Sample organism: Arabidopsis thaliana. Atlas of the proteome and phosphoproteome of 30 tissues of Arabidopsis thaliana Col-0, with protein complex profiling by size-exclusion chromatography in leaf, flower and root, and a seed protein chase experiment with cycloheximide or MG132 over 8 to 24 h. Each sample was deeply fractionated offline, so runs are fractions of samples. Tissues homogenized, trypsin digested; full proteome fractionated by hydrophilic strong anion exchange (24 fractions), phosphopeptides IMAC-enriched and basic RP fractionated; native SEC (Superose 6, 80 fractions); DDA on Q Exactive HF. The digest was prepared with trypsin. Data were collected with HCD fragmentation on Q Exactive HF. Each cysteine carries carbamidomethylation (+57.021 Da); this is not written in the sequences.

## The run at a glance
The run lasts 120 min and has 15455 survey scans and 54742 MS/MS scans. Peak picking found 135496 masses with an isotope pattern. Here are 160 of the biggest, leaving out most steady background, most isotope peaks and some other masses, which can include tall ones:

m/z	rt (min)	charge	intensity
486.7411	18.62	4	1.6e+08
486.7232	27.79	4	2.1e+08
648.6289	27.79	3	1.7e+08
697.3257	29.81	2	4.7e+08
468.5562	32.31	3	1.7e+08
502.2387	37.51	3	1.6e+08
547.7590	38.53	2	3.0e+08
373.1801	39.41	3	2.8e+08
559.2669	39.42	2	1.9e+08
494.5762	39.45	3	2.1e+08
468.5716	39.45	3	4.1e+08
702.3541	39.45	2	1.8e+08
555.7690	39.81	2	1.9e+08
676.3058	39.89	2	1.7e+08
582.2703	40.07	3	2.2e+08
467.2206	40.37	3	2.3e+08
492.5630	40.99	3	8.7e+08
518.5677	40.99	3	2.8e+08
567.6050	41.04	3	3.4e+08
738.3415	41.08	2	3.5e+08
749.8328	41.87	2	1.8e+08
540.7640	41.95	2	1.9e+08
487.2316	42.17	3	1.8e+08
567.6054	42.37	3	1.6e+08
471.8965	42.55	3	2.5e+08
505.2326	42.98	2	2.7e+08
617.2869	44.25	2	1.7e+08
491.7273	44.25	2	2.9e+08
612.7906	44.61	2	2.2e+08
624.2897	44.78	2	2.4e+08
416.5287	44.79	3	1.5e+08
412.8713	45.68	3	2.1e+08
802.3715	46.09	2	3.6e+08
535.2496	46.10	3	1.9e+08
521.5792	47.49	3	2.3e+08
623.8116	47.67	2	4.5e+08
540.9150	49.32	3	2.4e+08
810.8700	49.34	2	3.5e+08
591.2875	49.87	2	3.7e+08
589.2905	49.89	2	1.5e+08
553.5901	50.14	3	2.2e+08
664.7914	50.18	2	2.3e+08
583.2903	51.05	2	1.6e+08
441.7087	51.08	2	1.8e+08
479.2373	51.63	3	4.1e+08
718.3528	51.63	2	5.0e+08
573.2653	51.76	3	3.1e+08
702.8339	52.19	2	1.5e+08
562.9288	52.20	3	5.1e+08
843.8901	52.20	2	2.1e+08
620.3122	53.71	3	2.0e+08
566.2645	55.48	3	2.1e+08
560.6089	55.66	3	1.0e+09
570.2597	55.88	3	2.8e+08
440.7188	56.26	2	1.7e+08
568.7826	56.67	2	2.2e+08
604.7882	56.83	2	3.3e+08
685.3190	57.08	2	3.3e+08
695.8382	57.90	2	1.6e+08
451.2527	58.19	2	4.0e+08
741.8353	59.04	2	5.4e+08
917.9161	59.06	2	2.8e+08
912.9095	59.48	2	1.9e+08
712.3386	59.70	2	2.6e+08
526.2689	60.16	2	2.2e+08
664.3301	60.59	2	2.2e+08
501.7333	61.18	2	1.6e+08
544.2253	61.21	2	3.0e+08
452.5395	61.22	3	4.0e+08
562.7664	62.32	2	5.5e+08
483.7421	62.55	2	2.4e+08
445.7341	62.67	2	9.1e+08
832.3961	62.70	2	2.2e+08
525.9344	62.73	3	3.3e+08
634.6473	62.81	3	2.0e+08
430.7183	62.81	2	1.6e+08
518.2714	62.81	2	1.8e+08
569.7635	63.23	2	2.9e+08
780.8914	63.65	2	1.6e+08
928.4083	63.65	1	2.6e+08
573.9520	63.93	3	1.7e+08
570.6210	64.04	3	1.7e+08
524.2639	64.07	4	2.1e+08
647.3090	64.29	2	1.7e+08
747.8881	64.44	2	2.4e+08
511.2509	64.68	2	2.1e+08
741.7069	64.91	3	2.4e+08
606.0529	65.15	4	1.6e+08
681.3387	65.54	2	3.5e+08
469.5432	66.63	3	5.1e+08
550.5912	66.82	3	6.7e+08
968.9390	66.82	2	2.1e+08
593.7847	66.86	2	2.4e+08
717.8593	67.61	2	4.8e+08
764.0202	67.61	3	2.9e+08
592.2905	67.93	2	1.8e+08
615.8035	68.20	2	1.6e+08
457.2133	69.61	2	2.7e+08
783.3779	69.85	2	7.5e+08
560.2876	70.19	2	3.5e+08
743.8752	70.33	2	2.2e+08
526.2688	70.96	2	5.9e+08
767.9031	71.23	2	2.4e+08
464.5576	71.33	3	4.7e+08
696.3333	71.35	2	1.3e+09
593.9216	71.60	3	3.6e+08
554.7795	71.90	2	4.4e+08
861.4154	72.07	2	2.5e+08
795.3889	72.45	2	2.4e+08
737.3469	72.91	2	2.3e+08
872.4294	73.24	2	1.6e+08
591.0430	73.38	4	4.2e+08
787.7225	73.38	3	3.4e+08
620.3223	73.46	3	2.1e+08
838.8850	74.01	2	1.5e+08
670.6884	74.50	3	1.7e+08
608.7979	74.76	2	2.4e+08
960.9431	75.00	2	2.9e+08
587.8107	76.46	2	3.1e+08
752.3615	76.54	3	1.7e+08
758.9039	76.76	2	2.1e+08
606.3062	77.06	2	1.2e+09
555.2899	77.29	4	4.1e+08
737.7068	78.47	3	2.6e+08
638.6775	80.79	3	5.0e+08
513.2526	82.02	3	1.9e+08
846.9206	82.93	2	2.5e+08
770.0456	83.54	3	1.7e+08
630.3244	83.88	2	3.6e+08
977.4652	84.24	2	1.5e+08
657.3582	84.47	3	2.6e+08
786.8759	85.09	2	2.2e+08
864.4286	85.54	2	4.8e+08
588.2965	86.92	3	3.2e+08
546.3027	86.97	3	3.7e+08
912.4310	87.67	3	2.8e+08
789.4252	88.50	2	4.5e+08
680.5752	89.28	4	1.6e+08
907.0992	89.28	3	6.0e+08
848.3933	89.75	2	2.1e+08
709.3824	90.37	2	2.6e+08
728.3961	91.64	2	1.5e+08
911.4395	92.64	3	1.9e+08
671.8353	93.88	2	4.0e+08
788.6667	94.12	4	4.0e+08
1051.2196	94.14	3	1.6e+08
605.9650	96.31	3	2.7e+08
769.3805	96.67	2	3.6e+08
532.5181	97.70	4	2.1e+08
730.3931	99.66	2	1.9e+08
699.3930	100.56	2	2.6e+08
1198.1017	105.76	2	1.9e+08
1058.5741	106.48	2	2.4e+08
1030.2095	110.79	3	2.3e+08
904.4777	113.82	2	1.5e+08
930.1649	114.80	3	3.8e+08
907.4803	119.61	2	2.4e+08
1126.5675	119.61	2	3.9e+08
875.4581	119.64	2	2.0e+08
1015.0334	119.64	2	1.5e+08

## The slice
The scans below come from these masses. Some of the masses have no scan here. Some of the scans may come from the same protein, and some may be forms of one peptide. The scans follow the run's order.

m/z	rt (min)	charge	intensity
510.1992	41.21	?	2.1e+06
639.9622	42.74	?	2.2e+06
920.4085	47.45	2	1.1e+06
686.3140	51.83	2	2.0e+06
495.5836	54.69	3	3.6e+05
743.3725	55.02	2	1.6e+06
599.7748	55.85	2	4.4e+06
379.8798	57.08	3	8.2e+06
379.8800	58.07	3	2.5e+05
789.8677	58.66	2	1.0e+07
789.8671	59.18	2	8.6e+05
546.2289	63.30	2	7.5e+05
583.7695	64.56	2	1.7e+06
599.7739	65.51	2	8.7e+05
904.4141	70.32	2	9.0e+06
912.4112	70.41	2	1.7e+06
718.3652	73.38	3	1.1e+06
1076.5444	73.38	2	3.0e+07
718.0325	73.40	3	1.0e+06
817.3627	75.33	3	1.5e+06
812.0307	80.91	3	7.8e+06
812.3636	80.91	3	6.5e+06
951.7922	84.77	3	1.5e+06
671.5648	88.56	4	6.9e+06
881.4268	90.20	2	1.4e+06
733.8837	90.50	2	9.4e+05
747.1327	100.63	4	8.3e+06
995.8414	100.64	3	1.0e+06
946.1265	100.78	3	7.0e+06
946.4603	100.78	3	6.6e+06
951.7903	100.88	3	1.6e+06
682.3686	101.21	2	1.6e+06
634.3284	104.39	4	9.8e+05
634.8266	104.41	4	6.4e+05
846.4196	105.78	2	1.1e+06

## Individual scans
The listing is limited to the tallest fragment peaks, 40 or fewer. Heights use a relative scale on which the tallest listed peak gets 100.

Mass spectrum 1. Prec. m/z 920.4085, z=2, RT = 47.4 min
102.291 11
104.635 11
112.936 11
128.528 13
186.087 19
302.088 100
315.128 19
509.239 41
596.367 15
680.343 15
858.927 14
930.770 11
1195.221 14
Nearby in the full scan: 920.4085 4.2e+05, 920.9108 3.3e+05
Call: NAEELM(ox)DENAVVM(ox)QSK - tentative, 60%
From: hypothetical protein (AT9943_LOCUS2334, A0A7G2DX04), if the peptide is right
Annotated peaks: 186.087 is b2, 315.128 is b3, 509.239 is y4

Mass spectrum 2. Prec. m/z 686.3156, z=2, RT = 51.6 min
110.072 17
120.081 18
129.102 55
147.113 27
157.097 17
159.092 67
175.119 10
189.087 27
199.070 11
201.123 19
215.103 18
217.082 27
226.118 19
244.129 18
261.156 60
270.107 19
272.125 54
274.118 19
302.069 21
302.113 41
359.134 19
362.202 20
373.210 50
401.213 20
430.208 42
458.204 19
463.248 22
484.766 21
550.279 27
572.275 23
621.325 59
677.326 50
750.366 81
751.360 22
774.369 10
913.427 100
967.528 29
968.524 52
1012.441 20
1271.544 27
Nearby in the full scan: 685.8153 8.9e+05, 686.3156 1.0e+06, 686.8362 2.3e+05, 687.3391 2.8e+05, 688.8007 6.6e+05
Call: VGDWYEASTTNK with an M+1 precursor - confident, 99%
From: Protein MAINTENANCE OF MERISTEMS (MAIN, Q9LMT7)
Annotated peaks: 129.102 is a2, 147.113 is y1, 157.097 is b2, 159.092 is imm. W, 189.087 is internal ST, 244.129 is a3, 261.156 is y2, 272.125 is b3, 274.118 is internal DW-CO, 302.113 is internal DW, 359.134 is internal GDW, 362.202 is y3, 430.208 is a4, 458.204 is b4, 463.248 is y4, 550.279 is y5, 621.325 is y6, 750.366 is y7, 913.427 is y8, 1271.544 is y11

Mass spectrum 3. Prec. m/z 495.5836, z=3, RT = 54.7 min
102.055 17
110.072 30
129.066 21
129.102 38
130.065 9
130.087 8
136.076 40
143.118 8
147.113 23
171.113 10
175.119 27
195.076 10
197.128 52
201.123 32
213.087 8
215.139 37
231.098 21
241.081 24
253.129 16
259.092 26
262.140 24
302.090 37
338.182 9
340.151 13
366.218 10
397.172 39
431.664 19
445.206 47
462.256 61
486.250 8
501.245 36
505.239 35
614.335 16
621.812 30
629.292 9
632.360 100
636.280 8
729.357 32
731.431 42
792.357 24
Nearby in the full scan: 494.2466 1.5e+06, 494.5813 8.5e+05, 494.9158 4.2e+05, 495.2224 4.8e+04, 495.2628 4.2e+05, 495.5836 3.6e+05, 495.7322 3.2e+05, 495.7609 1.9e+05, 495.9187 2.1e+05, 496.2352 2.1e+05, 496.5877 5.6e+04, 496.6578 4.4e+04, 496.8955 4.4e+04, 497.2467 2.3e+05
Call: EIGDVNKDIYYR - confident, 99%
From: Inactive beta-amylase 4, chloroplastic (BAM4, Q9FM68)
Annotated peaks: 102.055 is a1, 136.076 is imm. Y, 175.119 is y1, 215.139 is a2, 338.182 is y2, 397.172 is b4-H2O, 486.250 is y7^2, 501.245 is y3, 614.335 is y4, 621.812 is y10^2, 729.357 is y5

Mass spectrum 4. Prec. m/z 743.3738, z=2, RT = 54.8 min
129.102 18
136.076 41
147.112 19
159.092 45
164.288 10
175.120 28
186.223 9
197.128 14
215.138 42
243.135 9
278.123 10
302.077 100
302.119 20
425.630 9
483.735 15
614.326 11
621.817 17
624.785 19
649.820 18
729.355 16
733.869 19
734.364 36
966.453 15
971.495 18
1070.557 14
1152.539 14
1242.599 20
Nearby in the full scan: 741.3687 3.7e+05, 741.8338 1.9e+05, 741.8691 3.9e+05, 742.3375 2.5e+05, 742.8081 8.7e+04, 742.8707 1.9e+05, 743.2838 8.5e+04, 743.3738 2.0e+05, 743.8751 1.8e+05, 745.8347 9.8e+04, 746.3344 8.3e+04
Call: EIGDVNKDIYYR with an M+1 precursor - confident, 99%
From: Inactive beta-amylase 4, chloroplastic (BAM4, Q9FM68)
Annotated peaks: 136.076 is imm. Y, 175.120 is y1, 215.138 is a2, 243.135 is b2, 614.326 is y4, 621.817 is y10^2, 729.355 is y5, 733.869 is precursor-H2O^2, 734.364 is precursor-NH3^2, 971.495 is y7, 1070.557 is y8, 1242.599 is y10

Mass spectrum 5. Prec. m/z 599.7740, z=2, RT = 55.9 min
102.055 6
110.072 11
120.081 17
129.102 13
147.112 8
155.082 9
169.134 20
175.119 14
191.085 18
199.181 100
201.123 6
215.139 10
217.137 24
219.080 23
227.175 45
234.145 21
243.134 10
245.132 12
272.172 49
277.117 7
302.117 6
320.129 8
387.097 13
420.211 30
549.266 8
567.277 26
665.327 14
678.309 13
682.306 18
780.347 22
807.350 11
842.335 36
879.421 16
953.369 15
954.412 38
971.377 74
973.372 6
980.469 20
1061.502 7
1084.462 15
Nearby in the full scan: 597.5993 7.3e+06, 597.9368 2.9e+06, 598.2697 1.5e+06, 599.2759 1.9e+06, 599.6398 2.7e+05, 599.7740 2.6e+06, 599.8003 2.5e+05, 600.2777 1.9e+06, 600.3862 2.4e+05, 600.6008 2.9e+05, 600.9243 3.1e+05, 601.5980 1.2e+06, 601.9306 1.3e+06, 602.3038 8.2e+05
Call: M(ox)ATVDFVEDR - fairly confident, 95%
From: Vesicle-associated protein 2-2 (PVA22, B9DHD7)
Annotated peaks: 102.055 is imm. E, 120.081 is imm. F, 155.082 is b2-CH4SO, 175.119 is y1, 191.085 is a2, 219.080 is b2, 302.117 is b3-H2O, 320.129 is b3, 665.327 is y5, 879.421 is y7, 980.469 is y8
Probably co-isolated: LLECDFGESK, charge 2, m/z 599.28; its peaks: 147.112 is y1, 227.175 is b2, 234.145 is y2, 420.211 is y4, 567.277 is y5, 682.306 is y6, 842.335 is y7, 971.377 is y8, 1084.462 is y9

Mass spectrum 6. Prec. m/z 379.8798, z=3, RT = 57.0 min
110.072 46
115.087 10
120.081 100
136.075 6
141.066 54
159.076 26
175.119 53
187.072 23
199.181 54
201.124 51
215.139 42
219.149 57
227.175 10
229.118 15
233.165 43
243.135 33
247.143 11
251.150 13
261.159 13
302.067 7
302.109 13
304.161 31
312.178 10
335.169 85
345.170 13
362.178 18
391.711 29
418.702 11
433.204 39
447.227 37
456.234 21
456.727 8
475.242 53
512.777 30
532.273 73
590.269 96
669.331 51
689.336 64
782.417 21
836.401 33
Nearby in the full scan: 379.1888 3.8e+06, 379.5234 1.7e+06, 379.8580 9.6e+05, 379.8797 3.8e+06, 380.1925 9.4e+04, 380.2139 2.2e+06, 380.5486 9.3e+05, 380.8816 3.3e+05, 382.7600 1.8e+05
Call: LLEIHVEER - confident, 99%
From: Histone-lysine N-methyltransferase SUVR5 (SUVR5, O64827)
Annotated peaks: 110.072 is imm. H, 175.119 is y1, 199.181 is a2, 201.124 is internal VE-CO, 215.139 is internal LE-CO, 227.175 is b2, 229.118 is internal VE, 243.135 is internal LE, 251.150 is internal IH, 304.161 is y2, 335.169 is y5^2, 391.711 is y6^2, 433.204 is y3, 447.227 is y7-H2O^2, 456.234 is y7^2, 512.777 is y8^2, 532.273 is y4, 669.331 is y5, 782.417 is y6
Probably co-isolated: ADIFVDYHR, charge 3, m/z 379.19; its peaks: 187.072 is b2, 312.178 is y2, 475.242 is y3, 590.269 is y4, 689.336 is y5, 836.401 is y6

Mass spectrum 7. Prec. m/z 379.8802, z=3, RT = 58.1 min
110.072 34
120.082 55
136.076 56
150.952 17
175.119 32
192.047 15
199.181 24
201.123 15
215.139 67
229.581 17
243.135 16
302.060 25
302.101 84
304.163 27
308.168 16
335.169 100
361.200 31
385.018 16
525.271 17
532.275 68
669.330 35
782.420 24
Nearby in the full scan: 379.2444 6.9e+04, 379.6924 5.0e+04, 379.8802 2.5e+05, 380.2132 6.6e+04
The same precursor as scan 6. Shared peaks include scan 6's y1, y2, y4, y5, y5^2 and y6.
Call: LLEIHVEER - confident, 99%
From: Histone-lysine N-methyltransferase SUVR5 (SUVR5, O64827)
Annotated peaks: 110.072 is imm. H, 175.119 is y1, 199.181 is a2, 215.139 is internal LE-CO, 243.135 is internal LE, 304.163 is y2, 335.169 is y5^2, 532.275 is y4, 669.330 is y5, 782.420 is y6

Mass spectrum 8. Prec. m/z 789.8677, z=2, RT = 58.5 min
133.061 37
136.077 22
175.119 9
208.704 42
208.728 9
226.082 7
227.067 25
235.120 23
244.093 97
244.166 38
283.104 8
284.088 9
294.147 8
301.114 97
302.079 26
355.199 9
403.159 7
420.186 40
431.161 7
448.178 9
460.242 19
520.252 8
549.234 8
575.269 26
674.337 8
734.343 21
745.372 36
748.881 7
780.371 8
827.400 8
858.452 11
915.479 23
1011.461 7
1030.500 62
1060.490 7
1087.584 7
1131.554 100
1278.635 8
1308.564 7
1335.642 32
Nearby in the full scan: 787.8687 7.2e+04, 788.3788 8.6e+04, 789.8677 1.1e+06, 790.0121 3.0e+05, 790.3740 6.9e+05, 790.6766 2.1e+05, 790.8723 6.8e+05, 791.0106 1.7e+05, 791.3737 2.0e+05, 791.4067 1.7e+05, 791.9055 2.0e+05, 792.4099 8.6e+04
Call: DQGFTN(deam)GIAVDSEPK - confident, 99%
From: Vesicle-associated protein 2-2 (PVA22, B9DHD7)
Annotated peaks: 226.082 is b2-H2O, 227.067 is b2-NH3, 244.093 is b2, 244.166 is y2, 283.104 is b3-H2O, 284.088 is b3-NH3, 301.114 is b3, 355.199 is y3-H2O, 420.186 is a4, 431.161 is b4-NH3, 448.178 is b4, 460.242 is y4, 549.234 is b5, 575.269 is y5, 674.337 is y6, 745.372 is y7, 858.452 is y8, 915.479 is y9, 1030.500 is y10, 1131.554 is y11, 1278.635 is y12, 1335.642 is y13

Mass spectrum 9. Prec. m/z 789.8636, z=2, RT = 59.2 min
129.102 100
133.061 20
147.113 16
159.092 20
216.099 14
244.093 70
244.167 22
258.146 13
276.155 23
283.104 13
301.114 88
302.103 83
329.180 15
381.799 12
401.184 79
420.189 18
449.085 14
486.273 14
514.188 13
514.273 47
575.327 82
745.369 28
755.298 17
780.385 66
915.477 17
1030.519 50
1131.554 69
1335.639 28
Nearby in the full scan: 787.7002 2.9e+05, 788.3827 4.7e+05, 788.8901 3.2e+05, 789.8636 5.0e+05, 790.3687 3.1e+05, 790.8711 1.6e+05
Same precursor as scan 8. The peaks in common include that scan's b2, b3, y2, y7, y9, y10, y11 and y13.
Call: DQGFTN(deam)GIAVDSEPK - confident, 99%
From: Vesicle-associated protein 2-2 (PVA22, B9DHD7)
Annotated peaks: 129.102 is y1-H2O, 147.113 is y1, 216.099 is a2, 244.093 is b2, 244.167 is y2, 283.104 is b3-H2O, 301.114 is b3, 745.369 is y7, 915.477 is y9, 1030.519 is y10, 1131.554 is y11, 1335.639 is y13

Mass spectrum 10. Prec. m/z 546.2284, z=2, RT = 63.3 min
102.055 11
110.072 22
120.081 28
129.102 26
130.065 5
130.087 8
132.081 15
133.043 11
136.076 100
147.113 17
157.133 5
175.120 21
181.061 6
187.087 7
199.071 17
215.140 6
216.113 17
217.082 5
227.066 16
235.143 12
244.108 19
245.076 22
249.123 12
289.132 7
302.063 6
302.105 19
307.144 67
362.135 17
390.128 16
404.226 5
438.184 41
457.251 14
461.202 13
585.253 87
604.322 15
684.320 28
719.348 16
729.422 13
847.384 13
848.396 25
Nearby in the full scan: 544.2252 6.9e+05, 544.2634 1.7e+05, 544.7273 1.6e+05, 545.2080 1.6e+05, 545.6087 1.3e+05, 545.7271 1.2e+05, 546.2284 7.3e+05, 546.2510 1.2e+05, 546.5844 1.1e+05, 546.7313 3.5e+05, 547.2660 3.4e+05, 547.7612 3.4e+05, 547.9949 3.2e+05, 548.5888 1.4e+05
Call: EDYVFMCK - confident, 99%
From: MACPF domain-containing protein At4g24290 (At4g24290, Q9STW5)
Annotated peaks: 102.055 is a1, 120.081 is imm. F, 129.102 is y1-H2O, 130.087 is y1-NH3, 133.043 is imm. C(cam), 136.076 is imm. Y, 147.113 is y1, 217.082 is a2, 227.066 is b2-H2O, 245.076 is b2, 289.132 is y2-H2O, 307.144 is y2, 390.128 is b3-H2O, 438.184 is y3, 585.253 is y4, 684.320 is y5, 847.384 is y6

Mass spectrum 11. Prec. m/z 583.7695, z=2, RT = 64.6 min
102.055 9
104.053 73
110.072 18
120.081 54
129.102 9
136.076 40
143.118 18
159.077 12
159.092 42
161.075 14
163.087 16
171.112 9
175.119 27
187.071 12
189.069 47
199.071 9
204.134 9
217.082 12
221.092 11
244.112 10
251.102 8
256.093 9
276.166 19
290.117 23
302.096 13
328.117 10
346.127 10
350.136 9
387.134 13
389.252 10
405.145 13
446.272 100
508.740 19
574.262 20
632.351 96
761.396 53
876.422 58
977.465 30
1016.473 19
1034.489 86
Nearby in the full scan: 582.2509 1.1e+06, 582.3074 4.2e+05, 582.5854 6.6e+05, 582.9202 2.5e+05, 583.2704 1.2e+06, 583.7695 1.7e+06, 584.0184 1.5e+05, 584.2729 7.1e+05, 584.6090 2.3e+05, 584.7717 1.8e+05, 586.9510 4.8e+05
Call: no reliable match

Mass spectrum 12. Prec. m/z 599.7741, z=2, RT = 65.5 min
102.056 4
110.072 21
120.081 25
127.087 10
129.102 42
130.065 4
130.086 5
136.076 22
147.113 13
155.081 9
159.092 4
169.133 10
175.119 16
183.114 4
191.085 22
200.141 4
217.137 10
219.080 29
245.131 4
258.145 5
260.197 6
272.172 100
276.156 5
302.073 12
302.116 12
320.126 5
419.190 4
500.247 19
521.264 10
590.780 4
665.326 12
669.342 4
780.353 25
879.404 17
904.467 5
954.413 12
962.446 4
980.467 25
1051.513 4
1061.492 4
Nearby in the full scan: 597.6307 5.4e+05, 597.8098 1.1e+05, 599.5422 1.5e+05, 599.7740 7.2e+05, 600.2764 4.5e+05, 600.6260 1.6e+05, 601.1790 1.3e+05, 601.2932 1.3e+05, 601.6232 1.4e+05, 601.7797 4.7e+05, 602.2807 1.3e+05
The same precursor as scan 5, but 10 min later. Recurring here: that scan's b2, b3, y1, y5, y7 and y8.
Call: M(ox)ATVDFVEDR - confident, 99%
From: Vesicle-associated protein 2-2 (PVA22, B9DHD7)
Annotated peaks: 102.056 is imm. E, 120.081 is imm. F, 155.081 is b2-CH4SO, 175.119 is y1, 191.085 is a2, 219.080 is b2, 302.116 is b3-H2O, 320.126 is b3, 419.190 is b4, 500.247 is y4-H2O, 590.780 is precursor-H2O^2, 665.326 is y5, 780.353 is b7, 879.404 is y7, 962.446 is y8-H2O, 980.467 is y8, 1051.513 is y9

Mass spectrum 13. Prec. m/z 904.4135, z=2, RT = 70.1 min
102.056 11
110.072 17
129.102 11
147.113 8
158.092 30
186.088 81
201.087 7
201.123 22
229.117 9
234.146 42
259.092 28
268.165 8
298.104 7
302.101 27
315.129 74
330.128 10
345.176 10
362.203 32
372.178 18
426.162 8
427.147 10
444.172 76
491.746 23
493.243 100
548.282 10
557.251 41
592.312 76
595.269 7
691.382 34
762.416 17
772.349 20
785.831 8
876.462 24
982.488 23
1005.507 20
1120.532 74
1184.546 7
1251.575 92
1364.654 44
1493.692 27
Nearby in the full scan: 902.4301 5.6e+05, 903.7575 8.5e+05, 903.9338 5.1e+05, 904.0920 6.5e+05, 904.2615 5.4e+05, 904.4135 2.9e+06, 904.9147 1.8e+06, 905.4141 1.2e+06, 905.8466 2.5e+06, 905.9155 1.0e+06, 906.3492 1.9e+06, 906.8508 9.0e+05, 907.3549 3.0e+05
Call: NAEELMDENAVVMQSK - confident, 99%
From: hypothetical protein (AT9943_LOCUS2334, A0A7G2DX04)
Annotated peaks: 102.056 is imm. E, 129.102 is y1-H2O, 147.113 is y1, 158.092 is a2, 186.088 is b2, 201.087 is internal AE, 234.146 is y2, 259.092 is internal EE, 298.104 is b3-NH3, 315.129 is b3, 330.128 is internal AEE, 345.176 is y3-NH3, 362.203 is y3, 372.178 is internal EEL, 426.162 is b4-H2O, 427.147 is b4-NH3, 444.172 is b4, 493.243 is y4, 557.251 is b5, 592.312 is y5, 691.382 is y6, 762.416 is y7, 876.462 is y8, 1005.507 is y9, 1120.532 is y10, 1251.575 is y11, 1364.654 is y12, 1493.692 is y13

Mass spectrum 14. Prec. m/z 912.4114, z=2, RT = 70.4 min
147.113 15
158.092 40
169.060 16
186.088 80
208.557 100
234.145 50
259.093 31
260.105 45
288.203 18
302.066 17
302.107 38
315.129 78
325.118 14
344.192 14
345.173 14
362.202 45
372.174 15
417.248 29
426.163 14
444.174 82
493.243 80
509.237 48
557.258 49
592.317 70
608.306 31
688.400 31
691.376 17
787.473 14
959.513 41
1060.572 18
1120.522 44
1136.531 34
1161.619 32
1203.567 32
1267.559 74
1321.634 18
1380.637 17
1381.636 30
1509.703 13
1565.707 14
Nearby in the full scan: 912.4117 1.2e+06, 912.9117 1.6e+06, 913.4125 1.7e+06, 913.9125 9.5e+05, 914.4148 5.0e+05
Relative to scan 13, this peptide measures about 16.00 Da heavier. The peaks in common include scan 13's b5, y1, y2, y3, y4, y5, y6 and y10. Moved by the same mass: that scan's y11 to 1267.559, y12 to 1380.637, y13 to 1509.703.
Call: NAEELM(ox)DENAVVMQSK - confident, 98%
From: hypothetical protein (AT9943_LOCUS2334, A0A7G2DX04)
Annotated peaks: 147.113 is y1, 158.092 is a2, 169.060 is b2-NH3, 186.088 is b2, 234.145 is y2, 259.093 is internal EE, 315.129 is b3, 344.192 is y3-H2O, 345.173 is y3-NH3, 362.202 is y3, 372.174 is internal EEL, 426.163 is b4-H2O, 444.174 is b4, 493.243 is y4, 557.258 is b5, 592.317 is y5, 691.376 is y6, 1120.522 is y10, 1203.567 is y11-CH4SO, 1267.559 is y11, 1380.637 is y12, 1509.703 is y13
Probably co-isolated: VCDECTTGDVATVELR, charge 2, m/z 912.91; its peaks: 260.105 is b2, 288.203 is y2, 417.248 is y3, 688.400 is y6, 959.513 is y9, 1321.634 is y12, 1565.707 is y14

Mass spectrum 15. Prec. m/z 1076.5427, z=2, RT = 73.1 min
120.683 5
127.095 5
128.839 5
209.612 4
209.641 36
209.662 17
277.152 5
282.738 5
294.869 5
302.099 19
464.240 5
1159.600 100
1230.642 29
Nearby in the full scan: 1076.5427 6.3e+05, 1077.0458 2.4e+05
Call: LYSQSETLAPPQYEGEIVK - tentative, 60%
From: Vesicle-associated protein 2-2 (PVA22, B9DHD7), if the peptide is right
Annotated peaks: 277.152 is b2, 1159.600 is y10, 1230.642 is y11

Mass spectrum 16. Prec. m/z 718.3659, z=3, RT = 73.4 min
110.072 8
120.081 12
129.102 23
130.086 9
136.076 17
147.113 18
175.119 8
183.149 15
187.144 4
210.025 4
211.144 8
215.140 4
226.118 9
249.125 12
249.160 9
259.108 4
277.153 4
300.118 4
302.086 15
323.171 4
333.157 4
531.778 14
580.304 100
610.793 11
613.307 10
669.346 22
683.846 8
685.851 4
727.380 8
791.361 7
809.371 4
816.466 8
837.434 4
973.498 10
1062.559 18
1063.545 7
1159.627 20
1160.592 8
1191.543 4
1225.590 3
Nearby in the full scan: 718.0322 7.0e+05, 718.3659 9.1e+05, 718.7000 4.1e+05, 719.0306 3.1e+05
Call: LYSQSETLAPPQYEGEIVK with an M+1 precursor - fairly confident, 90%
From: Vesicle-associated protein 2-2 (PVA22, B9DHD7)
Annotated peaks: 129.102 is y1-H2O, 130.086 is y1-NH3, 136.076 is imm. Y, 147.113 is y1, 187.144 is internal TL-CO, 215.140 is internal TL, 226.118 is internal PQ, 249.160 is a2, 277.153 is b2, 323.171 is internal PPQ, 531.778 is y9^2, 580.304 is y10^2, 791.361 is b7-H2O, 809.371 is b7, 837.434 is y7, 1062.559 is y9

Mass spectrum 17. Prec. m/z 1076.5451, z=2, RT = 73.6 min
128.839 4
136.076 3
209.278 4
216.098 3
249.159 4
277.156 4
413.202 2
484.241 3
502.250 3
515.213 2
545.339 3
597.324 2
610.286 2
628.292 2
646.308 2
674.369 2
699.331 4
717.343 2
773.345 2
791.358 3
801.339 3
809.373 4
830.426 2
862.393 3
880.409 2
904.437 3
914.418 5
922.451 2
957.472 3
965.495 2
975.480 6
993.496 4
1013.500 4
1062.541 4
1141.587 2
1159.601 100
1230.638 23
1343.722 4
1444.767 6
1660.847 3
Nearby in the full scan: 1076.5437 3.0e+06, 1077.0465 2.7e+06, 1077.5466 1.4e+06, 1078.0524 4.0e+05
Call: LYSQSETLAPPQYEGEIVK - confident, 99%
From: Vesicle-associated protein 2-2 (PVA22, B9DHD7)
Annotated peaks: 136.076 is imm. Y, 216.098 is internal SQ, 249.159 is a2, 277.156 is b2, 674.369 is y6, 791.358 is b7-H2O, 809.373 is b7, 904.437 is b8-H2O, 922.451 is b8, 965.495 is y8, 975.480 is b9-H2O, 993.496 is b9, 1062.541 is y9, 1141.587 is y10-H2O, 1159.601 is y10, 1230.638 is y11, 1343.722 is y12, 1444.767 is y13, 1660.847 is y15

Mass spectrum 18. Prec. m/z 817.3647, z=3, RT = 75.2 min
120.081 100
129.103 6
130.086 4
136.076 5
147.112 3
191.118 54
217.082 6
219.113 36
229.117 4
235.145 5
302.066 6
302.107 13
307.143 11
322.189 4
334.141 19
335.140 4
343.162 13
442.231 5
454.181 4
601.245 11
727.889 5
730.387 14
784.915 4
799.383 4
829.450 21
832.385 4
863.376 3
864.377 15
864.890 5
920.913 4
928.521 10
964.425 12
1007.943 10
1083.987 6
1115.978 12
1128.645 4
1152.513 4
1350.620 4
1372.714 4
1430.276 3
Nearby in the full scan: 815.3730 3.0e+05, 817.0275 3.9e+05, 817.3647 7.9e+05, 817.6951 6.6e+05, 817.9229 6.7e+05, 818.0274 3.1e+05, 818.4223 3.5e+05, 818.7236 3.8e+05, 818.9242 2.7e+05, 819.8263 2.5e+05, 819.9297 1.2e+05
Call: FADTSSLGSYANKEDYVFM(ox)CK with an M+1 precursor - confident, 99%
From: MACPF domain-containing protein At4g24290 (At4g24290, Q9STW5)
Annotated peaks: 120.081 is imm. F, 129.103 is y1-H2O, 130.086 is y1-NH3, 136.076 is imm. Y, 147.112 is y1, 191.118 is a2, 217.082 is internal DT, 219.113 is b2, 307.143 is y2, 334.141 is b3, 454.181 is y3, 601.245 is y4, 799.383 is y6-CH4SO, 863.376 is y6, 864.377 is y14^2, 920.913 is y15^2, 964.425 is y16^2, 1007.943 is y17^2, 1083.987 is y19-CH4SO^2, 1115.978 is y19^2

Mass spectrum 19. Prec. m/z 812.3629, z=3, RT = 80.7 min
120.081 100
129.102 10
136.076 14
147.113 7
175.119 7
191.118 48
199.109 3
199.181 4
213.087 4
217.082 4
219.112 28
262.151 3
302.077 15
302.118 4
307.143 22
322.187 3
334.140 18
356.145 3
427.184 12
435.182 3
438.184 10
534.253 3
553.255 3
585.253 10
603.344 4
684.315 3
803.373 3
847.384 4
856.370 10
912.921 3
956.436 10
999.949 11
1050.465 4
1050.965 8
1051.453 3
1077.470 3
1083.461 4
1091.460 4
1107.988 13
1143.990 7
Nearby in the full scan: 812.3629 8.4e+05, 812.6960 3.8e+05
Call: FADTSSLGSYANKEDYVFMCK with an M+2 precursor - confident, 99%
From: MACPF domain-containing protein At4g24290 (At4g24290, Q9STW5)
Annotated peaks: 120.081 is imm. F, 129.102 is y1-H2O, 136.076 is imm. Y, 147.113 is y1, 191.118 is a2, 217.082 is internal DT, 219.112 is b2, 307.143 is y2, 334.140 is b3, 435.182 is b4, 438.184 is y3, 585.253 is y4, 684.315 is y5, 847.384 is y6, 856.370 is y14^2, 912.921 is y15^2, 956.436 is y16^2, 999.949 is y17^2, 1050.465 is y18^2, 1050.965 is y18^2 13C, 1091.460 is y8, 1107.988 is y19^2, 1143.990 is b20^2

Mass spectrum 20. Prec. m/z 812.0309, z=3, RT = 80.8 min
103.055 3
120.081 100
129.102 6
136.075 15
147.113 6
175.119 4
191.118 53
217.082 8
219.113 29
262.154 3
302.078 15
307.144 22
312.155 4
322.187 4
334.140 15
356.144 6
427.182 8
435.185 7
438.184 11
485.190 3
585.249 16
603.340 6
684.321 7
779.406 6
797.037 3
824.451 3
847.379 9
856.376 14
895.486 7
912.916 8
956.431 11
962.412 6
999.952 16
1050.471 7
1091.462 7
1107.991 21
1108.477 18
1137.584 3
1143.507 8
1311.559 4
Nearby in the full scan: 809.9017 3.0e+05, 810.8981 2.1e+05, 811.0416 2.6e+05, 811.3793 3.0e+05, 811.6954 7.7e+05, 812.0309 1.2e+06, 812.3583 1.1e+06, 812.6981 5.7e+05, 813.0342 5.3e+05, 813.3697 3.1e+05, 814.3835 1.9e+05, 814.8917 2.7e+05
Call: FADTSSLGSYANKEDYVFMCK with an M+1 precursor - confident, 99%
From: MACPF domain-containing protein At4g24290 (At4g24290, Q9STW5)
Annotated peaks: 120.081 is imm. F, 129.102 is y1-H2O, 136.075 is imm. Y, 147.113 is y1, 191.118 is a2, 217.082 is internal DT, 219.113 is b2, 307.144 is y2, 334.140 is b3, 435.185 is b4, 438.184 is y3, 585.249 is y4, 684.321 is y5, 847.379 is y6, 856.376 is y14^2, 912.916 is y15^2, 956.431 is y16^2, 962.412 is y7, 999.952 is y17^2, 1050.471 is y18^2, 1091.462 is y8, 1107.991 is y19^2, 1143.507 is y20^2

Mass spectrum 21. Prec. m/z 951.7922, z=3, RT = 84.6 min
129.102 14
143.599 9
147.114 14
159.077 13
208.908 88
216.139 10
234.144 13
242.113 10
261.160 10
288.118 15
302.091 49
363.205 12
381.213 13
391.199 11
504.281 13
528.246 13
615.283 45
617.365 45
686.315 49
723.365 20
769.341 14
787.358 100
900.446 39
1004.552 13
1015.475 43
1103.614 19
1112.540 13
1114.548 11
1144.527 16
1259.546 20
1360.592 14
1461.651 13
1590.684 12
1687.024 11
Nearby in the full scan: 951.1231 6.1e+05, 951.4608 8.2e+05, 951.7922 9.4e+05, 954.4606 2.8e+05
Call: DKFLIQSTAVSAETTDEDITASM(ox)FSK with an M+2 precursor - confident, 99%
From: Vesicle-associated protein 2-2 (PVA22, B9DHD7)
Annotated peaks: 129.102 is y1-H2O, 147.114 is y1, 159.077 is internal SA, 216.139 is a2, 234.144 is y2, 261.160 is internal FL, 288.118 is internal SAE, 363.205 is a3, 381.213 is y3, 391.199 is b3, 504.281 is b4, 528.246 is y4, 615.283 is y5, 617.365 is b5, 686.315 is y6, 723.365 is y7-CH4SO, 769.341 is y7-H2O, 787.358 is y7, 900.446 is y8, 1004.552 is b9, 1015.475 is y9, 1103.614 is b10, 1144.527 is y10, 1259.546 is y11, 1360.592 is y12, 1461.651 is y13, 1590.684 is y14

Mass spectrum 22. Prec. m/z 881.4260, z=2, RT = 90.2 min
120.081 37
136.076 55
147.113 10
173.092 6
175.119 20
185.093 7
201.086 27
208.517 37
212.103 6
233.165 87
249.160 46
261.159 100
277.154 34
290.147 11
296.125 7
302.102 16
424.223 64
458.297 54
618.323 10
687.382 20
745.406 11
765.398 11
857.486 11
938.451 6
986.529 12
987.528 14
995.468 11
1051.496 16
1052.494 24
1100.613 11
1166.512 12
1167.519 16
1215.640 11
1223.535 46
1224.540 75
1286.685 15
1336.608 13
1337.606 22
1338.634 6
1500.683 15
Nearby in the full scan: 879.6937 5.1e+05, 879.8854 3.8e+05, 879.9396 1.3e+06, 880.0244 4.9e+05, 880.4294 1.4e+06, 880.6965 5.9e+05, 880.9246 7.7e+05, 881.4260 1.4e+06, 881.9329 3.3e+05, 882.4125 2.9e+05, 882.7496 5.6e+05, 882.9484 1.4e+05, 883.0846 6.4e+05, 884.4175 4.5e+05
Call: FIYLGDGGGDFCPTLK with an M+2 precursor - confident, 99%
From: Thiamine phosphate phosphatase-like protein (At4g29530, Q9SU92)
Annotated peaks: 120.081 is imm. F, 136.076 is imm. Y, 147.113 is y1, 233.165 is a2, 249.160 is internal IY-CO, 261.159 is b2, 277.154 is internal IY, 424.223 is b3, 458.297 is y4, 618.323 is y5, 765.398 is y6, 1051.496 is y10, 1052.494 is y10 13C, 1166.512 is y11, 1167.519 is y11 13C, 1223.535 is y12, 1224.540 is y12 13C, 1336.608 is y13, 1337.606 is y13 13C

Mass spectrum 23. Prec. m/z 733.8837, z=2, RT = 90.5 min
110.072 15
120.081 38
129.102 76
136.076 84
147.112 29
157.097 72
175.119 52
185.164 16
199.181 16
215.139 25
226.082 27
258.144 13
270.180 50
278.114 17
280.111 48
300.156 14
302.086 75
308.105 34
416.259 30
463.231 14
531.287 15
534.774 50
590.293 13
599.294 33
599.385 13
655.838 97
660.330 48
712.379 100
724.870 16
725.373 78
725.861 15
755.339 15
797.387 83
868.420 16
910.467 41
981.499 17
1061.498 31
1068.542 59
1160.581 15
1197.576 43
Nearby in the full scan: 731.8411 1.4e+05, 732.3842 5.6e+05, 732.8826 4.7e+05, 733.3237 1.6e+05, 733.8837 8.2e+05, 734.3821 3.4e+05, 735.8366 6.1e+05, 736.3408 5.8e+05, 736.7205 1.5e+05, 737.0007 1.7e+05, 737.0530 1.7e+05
Call: (carb)-ILEGTLHEDLQR - fairly confident, 85%
From: hypothetical protein (AT9943_LOCUS2334, A0A7G2DX04)
Annotated peaks: 110.072 is imm. H, 129.102 is a1, 157.097 is b1, 175.119 is y1, 215.139 is internal TL, 270.180 is b2, 300.156 is internal LEG, 416.259 is y3, 531.287 is y4, 534.774 is y9^2, 590.293 is y10-H2O^2, 599.294 is y10^2, 655.838 is y11^2, 660.330 is y5, 724.870 is precursor-H2O^2, 725.373 is precursor-NH3^2, 797.387 is y6, 910.467 is y7, 1068.542 is y9, 1197.576 is y10

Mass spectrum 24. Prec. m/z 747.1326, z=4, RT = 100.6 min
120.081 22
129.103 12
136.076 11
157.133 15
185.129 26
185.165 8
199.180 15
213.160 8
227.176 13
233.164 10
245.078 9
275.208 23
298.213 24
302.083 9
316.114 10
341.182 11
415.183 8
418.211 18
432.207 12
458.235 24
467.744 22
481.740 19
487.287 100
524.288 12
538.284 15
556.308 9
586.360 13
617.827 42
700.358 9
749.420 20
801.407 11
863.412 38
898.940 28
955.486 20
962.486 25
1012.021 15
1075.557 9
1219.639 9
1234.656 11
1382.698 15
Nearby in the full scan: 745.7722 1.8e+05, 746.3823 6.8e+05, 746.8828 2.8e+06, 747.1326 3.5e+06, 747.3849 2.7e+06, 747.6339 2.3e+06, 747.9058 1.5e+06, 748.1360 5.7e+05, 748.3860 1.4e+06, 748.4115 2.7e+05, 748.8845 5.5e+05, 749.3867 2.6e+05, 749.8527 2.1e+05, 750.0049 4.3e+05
Call: FCKQEGLVLLADEVYQENVYVPDKK with an M+1 precursor - fairly confident, 90%
From: Alanine aminotransferase 1, mitochondrial (ALAAT1, F4I7I0) (or a close relative)
Annotated peaks: 120.081 is imm. F, 129.103 is y1-H2O, 136.076 is imm. Y, 157.133 is internal LA-CO, 185.129 is internal LA, 185.165 is internal LV-CO, 199.180 is internal LL-CO, 213.160 is internal LV, 227.176 is internal LL, 245.078 is internal DE, 275.208 is y2, 298.213 is internal LLA, 316.114 is internal ADE, 341.182 is internal PDK, 415.183 is internal ADEV, 432.207 is b7^2, 481.740 is b8^2, 487.287 is y4, 538.284 is b9^2, 586.360 is y5, 749.420 is y6, 863.412 is b7, 898.940 is y15^2, 955.486 is y16^2, 962.486 is b8, 1012.021 is y17^2, 1075.557 is b9, 1219.639 is y10, 1382.698 is y11

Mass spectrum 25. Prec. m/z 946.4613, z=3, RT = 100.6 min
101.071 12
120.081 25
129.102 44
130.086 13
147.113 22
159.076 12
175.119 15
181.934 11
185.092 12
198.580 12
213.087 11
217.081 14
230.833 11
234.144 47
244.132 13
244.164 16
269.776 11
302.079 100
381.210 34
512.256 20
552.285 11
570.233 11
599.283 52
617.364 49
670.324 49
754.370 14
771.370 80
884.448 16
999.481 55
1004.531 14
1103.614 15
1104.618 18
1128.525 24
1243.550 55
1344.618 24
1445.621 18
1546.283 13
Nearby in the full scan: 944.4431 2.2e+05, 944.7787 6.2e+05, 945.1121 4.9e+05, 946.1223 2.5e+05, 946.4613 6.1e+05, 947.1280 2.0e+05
Call: DKFLIQSTAVSAETTDEDITASMFSK with an M+2 precursor - confident, 99%
From: Vesicle-associated protein 2-2 (PVA22, B9DHD7)
Annotated peaks: 101.071 is imm. Q, 120.081 is imm. F, 129.102 is y1-H2O, 130.086 is y1-NH3, 147.113 is y1, 159.076 is internal SA, 217.081 is internal TD, 234.144 is y2, 244.132 is b2, 381.210 is y3, 512.256 is y4, 599.283 is y5, 617.364 is b5, 670.324 is y6, 771.370 is y7, 884.448 is y8, 999.481 is y9, 1004.531 is b9, 1103.614 is b10, 1104.618 is b10 13C, 1128.525 is y10, 1243.550 is y11, 1344.618 is y12, 1445.621 is y13

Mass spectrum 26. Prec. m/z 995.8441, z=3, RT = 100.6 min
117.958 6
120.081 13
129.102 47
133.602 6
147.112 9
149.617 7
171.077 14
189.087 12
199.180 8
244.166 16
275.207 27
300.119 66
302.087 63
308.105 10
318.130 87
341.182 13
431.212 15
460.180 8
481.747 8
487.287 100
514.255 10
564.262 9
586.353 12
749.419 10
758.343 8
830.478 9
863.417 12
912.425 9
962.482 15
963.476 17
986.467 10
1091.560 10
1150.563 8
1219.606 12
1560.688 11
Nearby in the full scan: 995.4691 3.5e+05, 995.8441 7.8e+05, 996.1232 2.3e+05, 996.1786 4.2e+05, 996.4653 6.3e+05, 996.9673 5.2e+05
Call: FCKQEGLVLLADEVYQENVYVPDKK with an M+1 precursor - fairly confident, 90%
From: Alanine aminotransferase 1, mitochondrial (ALAAT1, F4I7I0) (or a close relative)
Annotated peaks: 120.081 is imm. F, 129.102 is y1-H2O, 147.112 is y1, 275.207 is y2, 308.105 is b2, 341.182 is internal PDK, 481.747 is b8^2, 487.287 is y4, 564.262 is b4, 586.353 is y5, 749.419 is y6, 830.478 is y7-H2O, 863.417 is b7, 962.482 is b8, 1091.560 is y9

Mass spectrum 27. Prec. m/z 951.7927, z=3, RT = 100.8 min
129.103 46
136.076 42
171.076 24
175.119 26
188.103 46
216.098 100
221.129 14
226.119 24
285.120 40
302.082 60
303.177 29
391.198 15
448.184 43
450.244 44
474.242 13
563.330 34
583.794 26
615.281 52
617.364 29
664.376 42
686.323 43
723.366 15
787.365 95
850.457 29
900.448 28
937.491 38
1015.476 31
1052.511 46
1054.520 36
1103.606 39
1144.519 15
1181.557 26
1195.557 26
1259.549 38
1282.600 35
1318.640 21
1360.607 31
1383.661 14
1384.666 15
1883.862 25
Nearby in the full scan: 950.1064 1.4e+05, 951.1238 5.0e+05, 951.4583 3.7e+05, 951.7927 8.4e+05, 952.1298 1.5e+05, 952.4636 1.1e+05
Call: DKFLIQSTAVSAETTDEDITASM(ox)FSK with an M+2 precursor - fairly confident, 90%
From: Vesicle-associated protein 2-2 (PVA22, B9DHD7)
Annotated peaks: 129.103 is y1-H2O, 226.119 is b2-H2O, 391.198 is b3, 615.281 is y5, 617.364 is b5, 686.323 is y6, 723.366 is y7-CH4SO, 787.365 is y7, 900.448 is y8, 1015.476 is y9, 1103.606 is b10, 1144.519 is y10, 1259.549 is y11, 1360.607 is y12

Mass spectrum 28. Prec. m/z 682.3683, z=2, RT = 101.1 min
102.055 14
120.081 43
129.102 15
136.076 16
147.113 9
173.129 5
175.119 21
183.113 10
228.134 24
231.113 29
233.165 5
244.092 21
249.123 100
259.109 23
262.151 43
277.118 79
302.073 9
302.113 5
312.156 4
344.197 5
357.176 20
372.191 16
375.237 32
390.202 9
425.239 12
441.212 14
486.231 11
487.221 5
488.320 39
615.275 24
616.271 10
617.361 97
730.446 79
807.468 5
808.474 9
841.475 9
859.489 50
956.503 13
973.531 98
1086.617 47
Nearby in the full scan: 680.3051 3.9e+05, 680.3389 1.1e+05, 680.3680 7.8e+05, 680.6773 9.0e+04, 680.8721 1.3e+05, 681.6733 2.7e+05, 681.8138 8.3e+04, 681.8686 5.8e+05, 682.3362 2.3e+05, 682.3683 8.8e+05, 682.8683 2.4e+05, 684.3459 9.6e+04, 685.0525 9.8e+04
Call: EFLNEIELLSR with an M+1 precursor - confident, 99%
From: non-specific serine/threonine protein kinase (C24_LOCUS20882, A0A5S9Y0M6)
Annotated peaks: 102.055 is a1, 120.081 is imm. F, 175.119 is y1, 228.134 is internal LN, 244.092 is internal NE, 249.123 is a2, 259.109 is b2-H2O, 262.151 is y2, 277.118 is b2, 357.176 is internal LNE, 372.191 is b3-H2O, 375.237 is y3, 390.202 is b3, 486.231 is b4-H2O, 487.221 is b4-NH3, 488.320 is y4, 615.275 is b5-H2O, 617.361 is y5, 730.446 is y6, 841.475 is y7-H2O, 859.489 is y7, 956.503 is y8-NH3, 973.531 is y8, 1086.617 is y9

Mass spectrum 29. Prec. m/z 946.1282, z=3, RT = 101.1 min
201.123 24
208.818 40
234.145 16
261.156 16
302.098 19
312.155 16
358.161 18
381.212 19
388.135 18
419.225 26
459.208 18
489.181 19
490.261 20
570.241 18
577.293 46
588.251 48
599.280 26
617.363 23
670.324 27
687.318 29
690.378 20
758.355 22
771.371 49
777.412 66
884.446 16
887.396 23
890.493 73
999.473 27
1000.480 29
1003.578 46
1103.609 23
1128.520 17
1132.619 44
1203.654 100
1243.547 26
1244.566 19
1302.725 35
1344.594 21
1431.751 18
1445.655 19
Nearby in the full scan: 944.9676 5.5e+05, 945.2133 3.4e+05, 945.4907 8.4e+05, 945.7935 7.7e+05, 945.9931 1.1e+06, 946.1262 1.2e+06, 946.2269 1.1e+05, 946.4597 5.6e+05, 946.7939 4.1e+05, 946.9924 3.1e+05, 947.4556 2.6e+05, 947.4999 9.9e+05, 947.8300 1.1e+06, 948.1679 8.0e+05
Call: DKFLIQSTAVSAETTDEDITASMFSK with an M+1 precursor - confident, 99%
From: Vesicle-associated protein 2-2 (PVA22, B9DHD7)
Annotated peaks: 234.145 is y2, 358.161 is internal EDI, 381.212 is y3, 459.208 is internal EDIT, 599.280 is y5, 617.363 is b5, 670.324 is y6, 771.371 is y7, 884.446 is y8, 999.473 is y9, 1000.480 is y9 13C, 1103.609 is b10, 1128.520 is y10, 1243.547 is y11, 1344.594 is y12, 1445.655 is y13

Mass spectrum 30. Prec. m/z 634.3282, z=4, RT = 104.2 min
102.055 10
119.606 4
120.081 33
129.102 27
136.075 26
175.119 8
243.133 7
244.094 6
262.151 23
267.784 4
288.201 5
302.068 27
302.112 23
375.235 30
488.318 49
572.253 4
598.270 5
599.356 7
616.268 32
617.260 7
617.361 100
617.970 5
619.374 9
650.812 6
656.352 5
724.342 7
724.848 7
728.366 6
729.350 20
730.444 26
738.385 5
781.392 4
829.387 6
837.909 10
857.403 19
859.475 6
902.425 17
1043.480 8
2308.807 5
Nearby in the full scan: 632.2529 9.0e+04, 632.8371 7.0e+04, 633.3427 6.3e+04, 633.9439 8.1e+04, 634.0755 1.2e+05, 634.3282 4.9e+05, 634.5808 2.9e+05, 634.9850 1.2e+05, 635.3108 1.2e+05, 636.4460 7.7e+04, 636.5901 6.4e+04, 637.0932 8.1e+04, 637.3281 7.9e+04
Call: RADEGSLQGEKEFLNEIELLSR with an M+1 precursor - confident, 99%
From: non-specific serine/threonine protein kinase (C24_LOCUS20882, A0A5S9Y0M6)
Annotated peaks: 102.055 is imm. E, 120.081 is imm. F, 175.119 is y1, 243.133 is internal EI, 244.094 is internal NE, 262.151 is y2, 375.235 is y3, 488.318 is y4, 599.356 is y5-H2O, 616.268 is b6, 617.361 is y5, 650.812 is b12^2, 724.342 is b13^2, 724.848 is b13^2 13C, 729.350 is b7, 730.444 is y6, 829.387 is b15-NH3^2, 837.909 is b15^2, 857.403 is b8, 902.425 is b16^2, 1043.480 is b10

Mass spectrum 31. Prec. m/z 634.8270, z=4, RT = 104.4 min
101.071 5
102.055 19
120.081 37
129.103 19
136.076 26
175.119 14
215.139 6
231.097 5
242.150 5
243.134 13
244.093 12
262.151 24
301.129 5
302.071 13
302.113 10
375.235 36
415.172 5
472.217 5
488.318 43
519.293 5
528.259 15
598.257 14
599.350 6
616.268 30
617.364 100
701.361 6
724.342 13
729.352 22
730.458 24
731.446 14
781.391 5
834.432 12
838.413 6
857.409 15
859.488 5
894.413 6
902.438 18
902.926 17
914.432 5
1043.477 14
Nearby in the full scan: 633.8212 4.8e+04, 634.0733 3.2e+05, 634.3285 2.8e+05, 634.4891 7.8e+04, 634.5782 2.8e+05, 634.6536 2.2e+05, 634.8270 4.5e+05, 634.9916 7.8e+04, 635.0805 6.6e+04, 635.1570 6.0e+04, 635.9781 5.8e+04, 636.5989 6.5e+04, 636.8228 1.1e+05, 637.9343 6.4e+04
Call: RADEGSLQGEKEFLN(deam)EIELLSR with an M+2 precursor - leaning, 65%; or RADEGSLQGEKEFLNEIELLSR with an M+3 precursor - doubtful, 25%
A deamidated peptide is hard to tell from a heavier isotope of the unmodified one.
From: non-specific serine/threonine protein kinase (C24_LOCUS20882, A0A5S9Y0M6)
Annotated peaks for the first candidate: 101.071 is imm. Q, 102.055 is imm. E, 120.081 is imm. F, 175.119 is y1, 215.139 is internal EI-CO, 242.150 is internal LQ, 243.134 is internal EI, 262.151 is y2, 375.235 is y3, 472.217 is b4, 488.318 is y4, 598.257 is b6-H2O, 599.350 is y5-H2O, 616.268 is b6, 617.364 is y5, 701.361 is a7, 724.342 is b13^2, 729.352 is b7, 857.409 is b8, 859.488 is y7, 894.413 is b16-NH3^2, 902.926 is b16^2, 914.432 is b9, 1043.477 is b10

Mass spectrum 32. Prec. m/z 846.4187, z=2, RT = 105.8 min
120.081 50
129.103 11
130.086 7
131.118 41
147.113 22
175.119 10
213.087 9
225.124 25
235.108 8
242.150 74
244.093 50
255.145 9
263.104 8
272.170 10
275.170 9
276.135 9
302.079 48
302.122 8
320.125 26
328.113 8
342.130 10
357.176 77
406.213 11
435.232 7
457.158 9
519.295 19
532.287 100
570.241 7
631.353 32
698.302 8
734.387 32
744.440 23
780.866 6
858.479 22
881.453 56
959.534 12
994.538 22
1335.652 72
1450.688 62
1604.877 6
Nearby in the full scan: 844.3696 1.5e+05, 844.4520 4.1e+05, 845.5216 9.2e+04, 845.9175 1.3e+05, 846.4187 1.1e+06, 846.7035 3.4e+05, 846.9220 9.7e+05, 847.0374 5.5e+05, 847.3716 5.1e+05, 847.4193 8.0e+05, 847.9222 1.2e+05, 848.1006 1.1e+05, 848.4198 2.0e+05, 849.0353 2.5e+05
Call: LQDPDEIFSQLMQK - confident, 99%
From: hypothetical protein (AT9943_LOCUS2334, A0A7G2DX04)
Annotated peaks: 120.081 is imm. F, 129.103 is y1-H2O, 130.086 is y1-NH3, 147.113 is y1, 213.087 is internal DP, 225.124 is b2-NH3, 235.108 is internal FS, 242.150 is b2, 244.093 is internal QD, 275.170 is y2, 328.113 is internal DPD, 342.130 is internal PDE, 357.176 is b3, 406.213 is y3, 457.158 is internal DPDE, 519.295 is y4, 698.302 is b6, 734.387 is y6, 780.866 is y13-H2O^2, 881.453 is y7, 994.538 is y8, 1335.652 is y11, 1450.688 is y12

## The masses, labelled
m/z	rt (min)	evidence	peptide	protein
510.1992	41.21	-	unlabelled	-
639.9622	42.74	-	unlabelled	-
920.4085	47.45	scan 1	NAEELM(ox)DENAVVM(ox)QSK (uncertain)	hypothetical protein (A0A7G2DX04), if the peptide is right
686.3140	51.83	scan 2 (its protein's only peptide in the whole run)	VGDWYEASTTNK with an M+1 precursor	MAIN (rests on one peptide)
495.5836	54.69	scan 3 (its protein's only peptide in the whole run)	EIGDVNKDIYYR	BAM4 (rests on one peptide)
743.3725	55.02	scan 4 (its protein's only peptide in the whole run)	EIGDVNKDIYYR with an M+1 precursor	BAM4 (rests on one peptide)
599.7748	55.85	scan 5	M(ox)ATVDFVEDR	PVA22
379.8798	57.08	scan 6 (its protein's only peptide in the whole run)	LLEIHVEER	SUVR5 (rests on one peptide)
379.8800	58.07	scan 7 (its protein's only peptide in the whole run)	LLEIHVEER	SUVR5 (rests on one peptide)
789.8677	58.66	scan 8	DQGFTN(deam)GIAVDSEPK	PVA22
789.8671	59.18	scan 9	DQGFTN(deam)GIAVDSEPK	PVA22
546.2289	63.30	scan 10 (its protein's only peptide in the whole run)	EDYVFMCK	At4g24290 (rests on one peptide)
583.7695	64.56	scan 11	unlabelled	-
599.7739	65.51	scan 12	M(ox)ATVDFVEDR	PVA22
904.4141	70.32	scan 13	NAEELMDENAVVMQSK	hypothetical protein (A0A7G2DX04)
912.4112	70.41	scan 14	NAEELM(ox)DENAVVMQSK	hypothetical protein (A0A7G2DX04)
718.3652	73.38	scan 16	LYSQSETLAPPQYEGEIVK with an M+1 precursor	PVA22
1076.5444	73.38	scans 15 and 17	LYSQSETLAPPQYEGEIVK	PVA22
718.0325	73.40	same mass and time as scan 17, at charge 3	LYSQSETLAPPQYEGEIVK	PVA22
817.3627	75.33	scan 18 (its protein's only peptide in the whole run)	FADTSSLGSYANKEDYVFM(ox)CK with an M+1 precursor	At4g24290 (rests on one peptide)
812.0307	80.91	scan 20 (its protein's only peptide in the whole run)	FADTSSLGSYANKEDYVFMCK with an M+1 precursor	At4g24290 (rests on one peptide)
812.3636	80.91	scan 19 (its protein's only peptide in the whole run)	FADTSSLGSYANKEDYVFMCK with an M+2 precursor	At4g24290 (rests on one peptide)
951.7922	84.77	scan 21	DKFLIQSTAVSAETTDEDITASM(ox)FSK with an M+2 precursor	PVA22
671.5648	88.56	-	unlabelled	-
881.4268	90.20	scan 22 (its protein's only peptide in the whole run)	FIYLGDGGGDFCPTLK with an M+2 precursor	At4g29530 (rests on one peptide)
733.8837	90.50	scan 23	(carb)-ILEGTLHEDLQR	hypothetical protein (A0A7G2DX04)
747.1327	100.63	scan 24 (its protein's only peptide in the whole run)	FCKQEGLVLLADEVYQENVYVPDKK with an M+1 precursor	ALAAT1 (or a close relative) (rests on one peptide)
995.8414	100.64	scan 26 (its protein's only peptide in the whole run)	FCKQEGLVLLADEVYQENVYVPDKK with an M+1 precursor	ALAAT1 (or a close relative) (rests on one peptide)
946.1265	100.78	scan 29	DKFLIQSTAVSAETTDEDITASMFSK with an M+1 precursor	PVA22
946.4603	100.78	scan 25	DKFLIQSTAVSAETTDEDITASMFSK with an M+2 precursor	PVA22
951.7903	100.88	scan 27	DKFLIQSTAVSAETTDEDITASM(ox)FSK with an M+2 precursor	PVA22
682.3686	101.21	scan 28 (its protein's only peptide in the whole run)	EFLNEIELLSR with an M+1 precursor	non-specific serine/threonine protein kinase (A0A5S9Y0M6) (rests on one peptide)
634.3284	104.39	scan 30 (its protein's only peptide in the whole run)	RADEGSLQGEKEFLNEIELLSR with an M+1 precursor	non-specific serine/threonine protein kinase (A0A5S9Y0M6) (rests on one peptide)
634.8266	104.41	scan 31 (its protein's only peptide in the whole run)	RADEGSLQGEKEFLN(deam)EIELLSR with an M+2 precursor (uncertain)	non-specific serine/threonine protein kinase (A0A5S9Y0M6) (rests on one peptide)
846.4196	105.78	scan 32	LQDPDEIFSQLMQK	hypothetical protein (A0A7G2DX04)

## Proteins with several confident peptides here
- Scans 5, 8, 9, 12, 16, 17, 21, 25, 27 and 29: 4 peptides of Vesicle-associated protein 2-2 (PVA22, B9DHD7). These scans cover residues 84-109, 154-172, 196-205 and 263-277 of its 386 residues. Scan 15 may belong here too.
- Scans 10, 18, 19 and 20: 2 peptides of MACPF domain-containing protein At4g24290 (At4g24290, Q9STW5). These scans cover residues 245-265 of its 606 residues.
- Scans 13, 14, 23 and 32: 3 peptides of hypothetical protein (AT9943_LOCUS2334, A0A7G2DX04). These scans cover residues 217-230, 1615-1630 and 1664-1675 of its 1973 residues. Scan 1 may belong here too.
- Scans 28, 30 and 31: 2 peptides of non-specific serine/threonine protein kinase (C24_LOCUS20882, A0A5S9Y0M6). These scans cover residues 757-778 of its 1053 residues.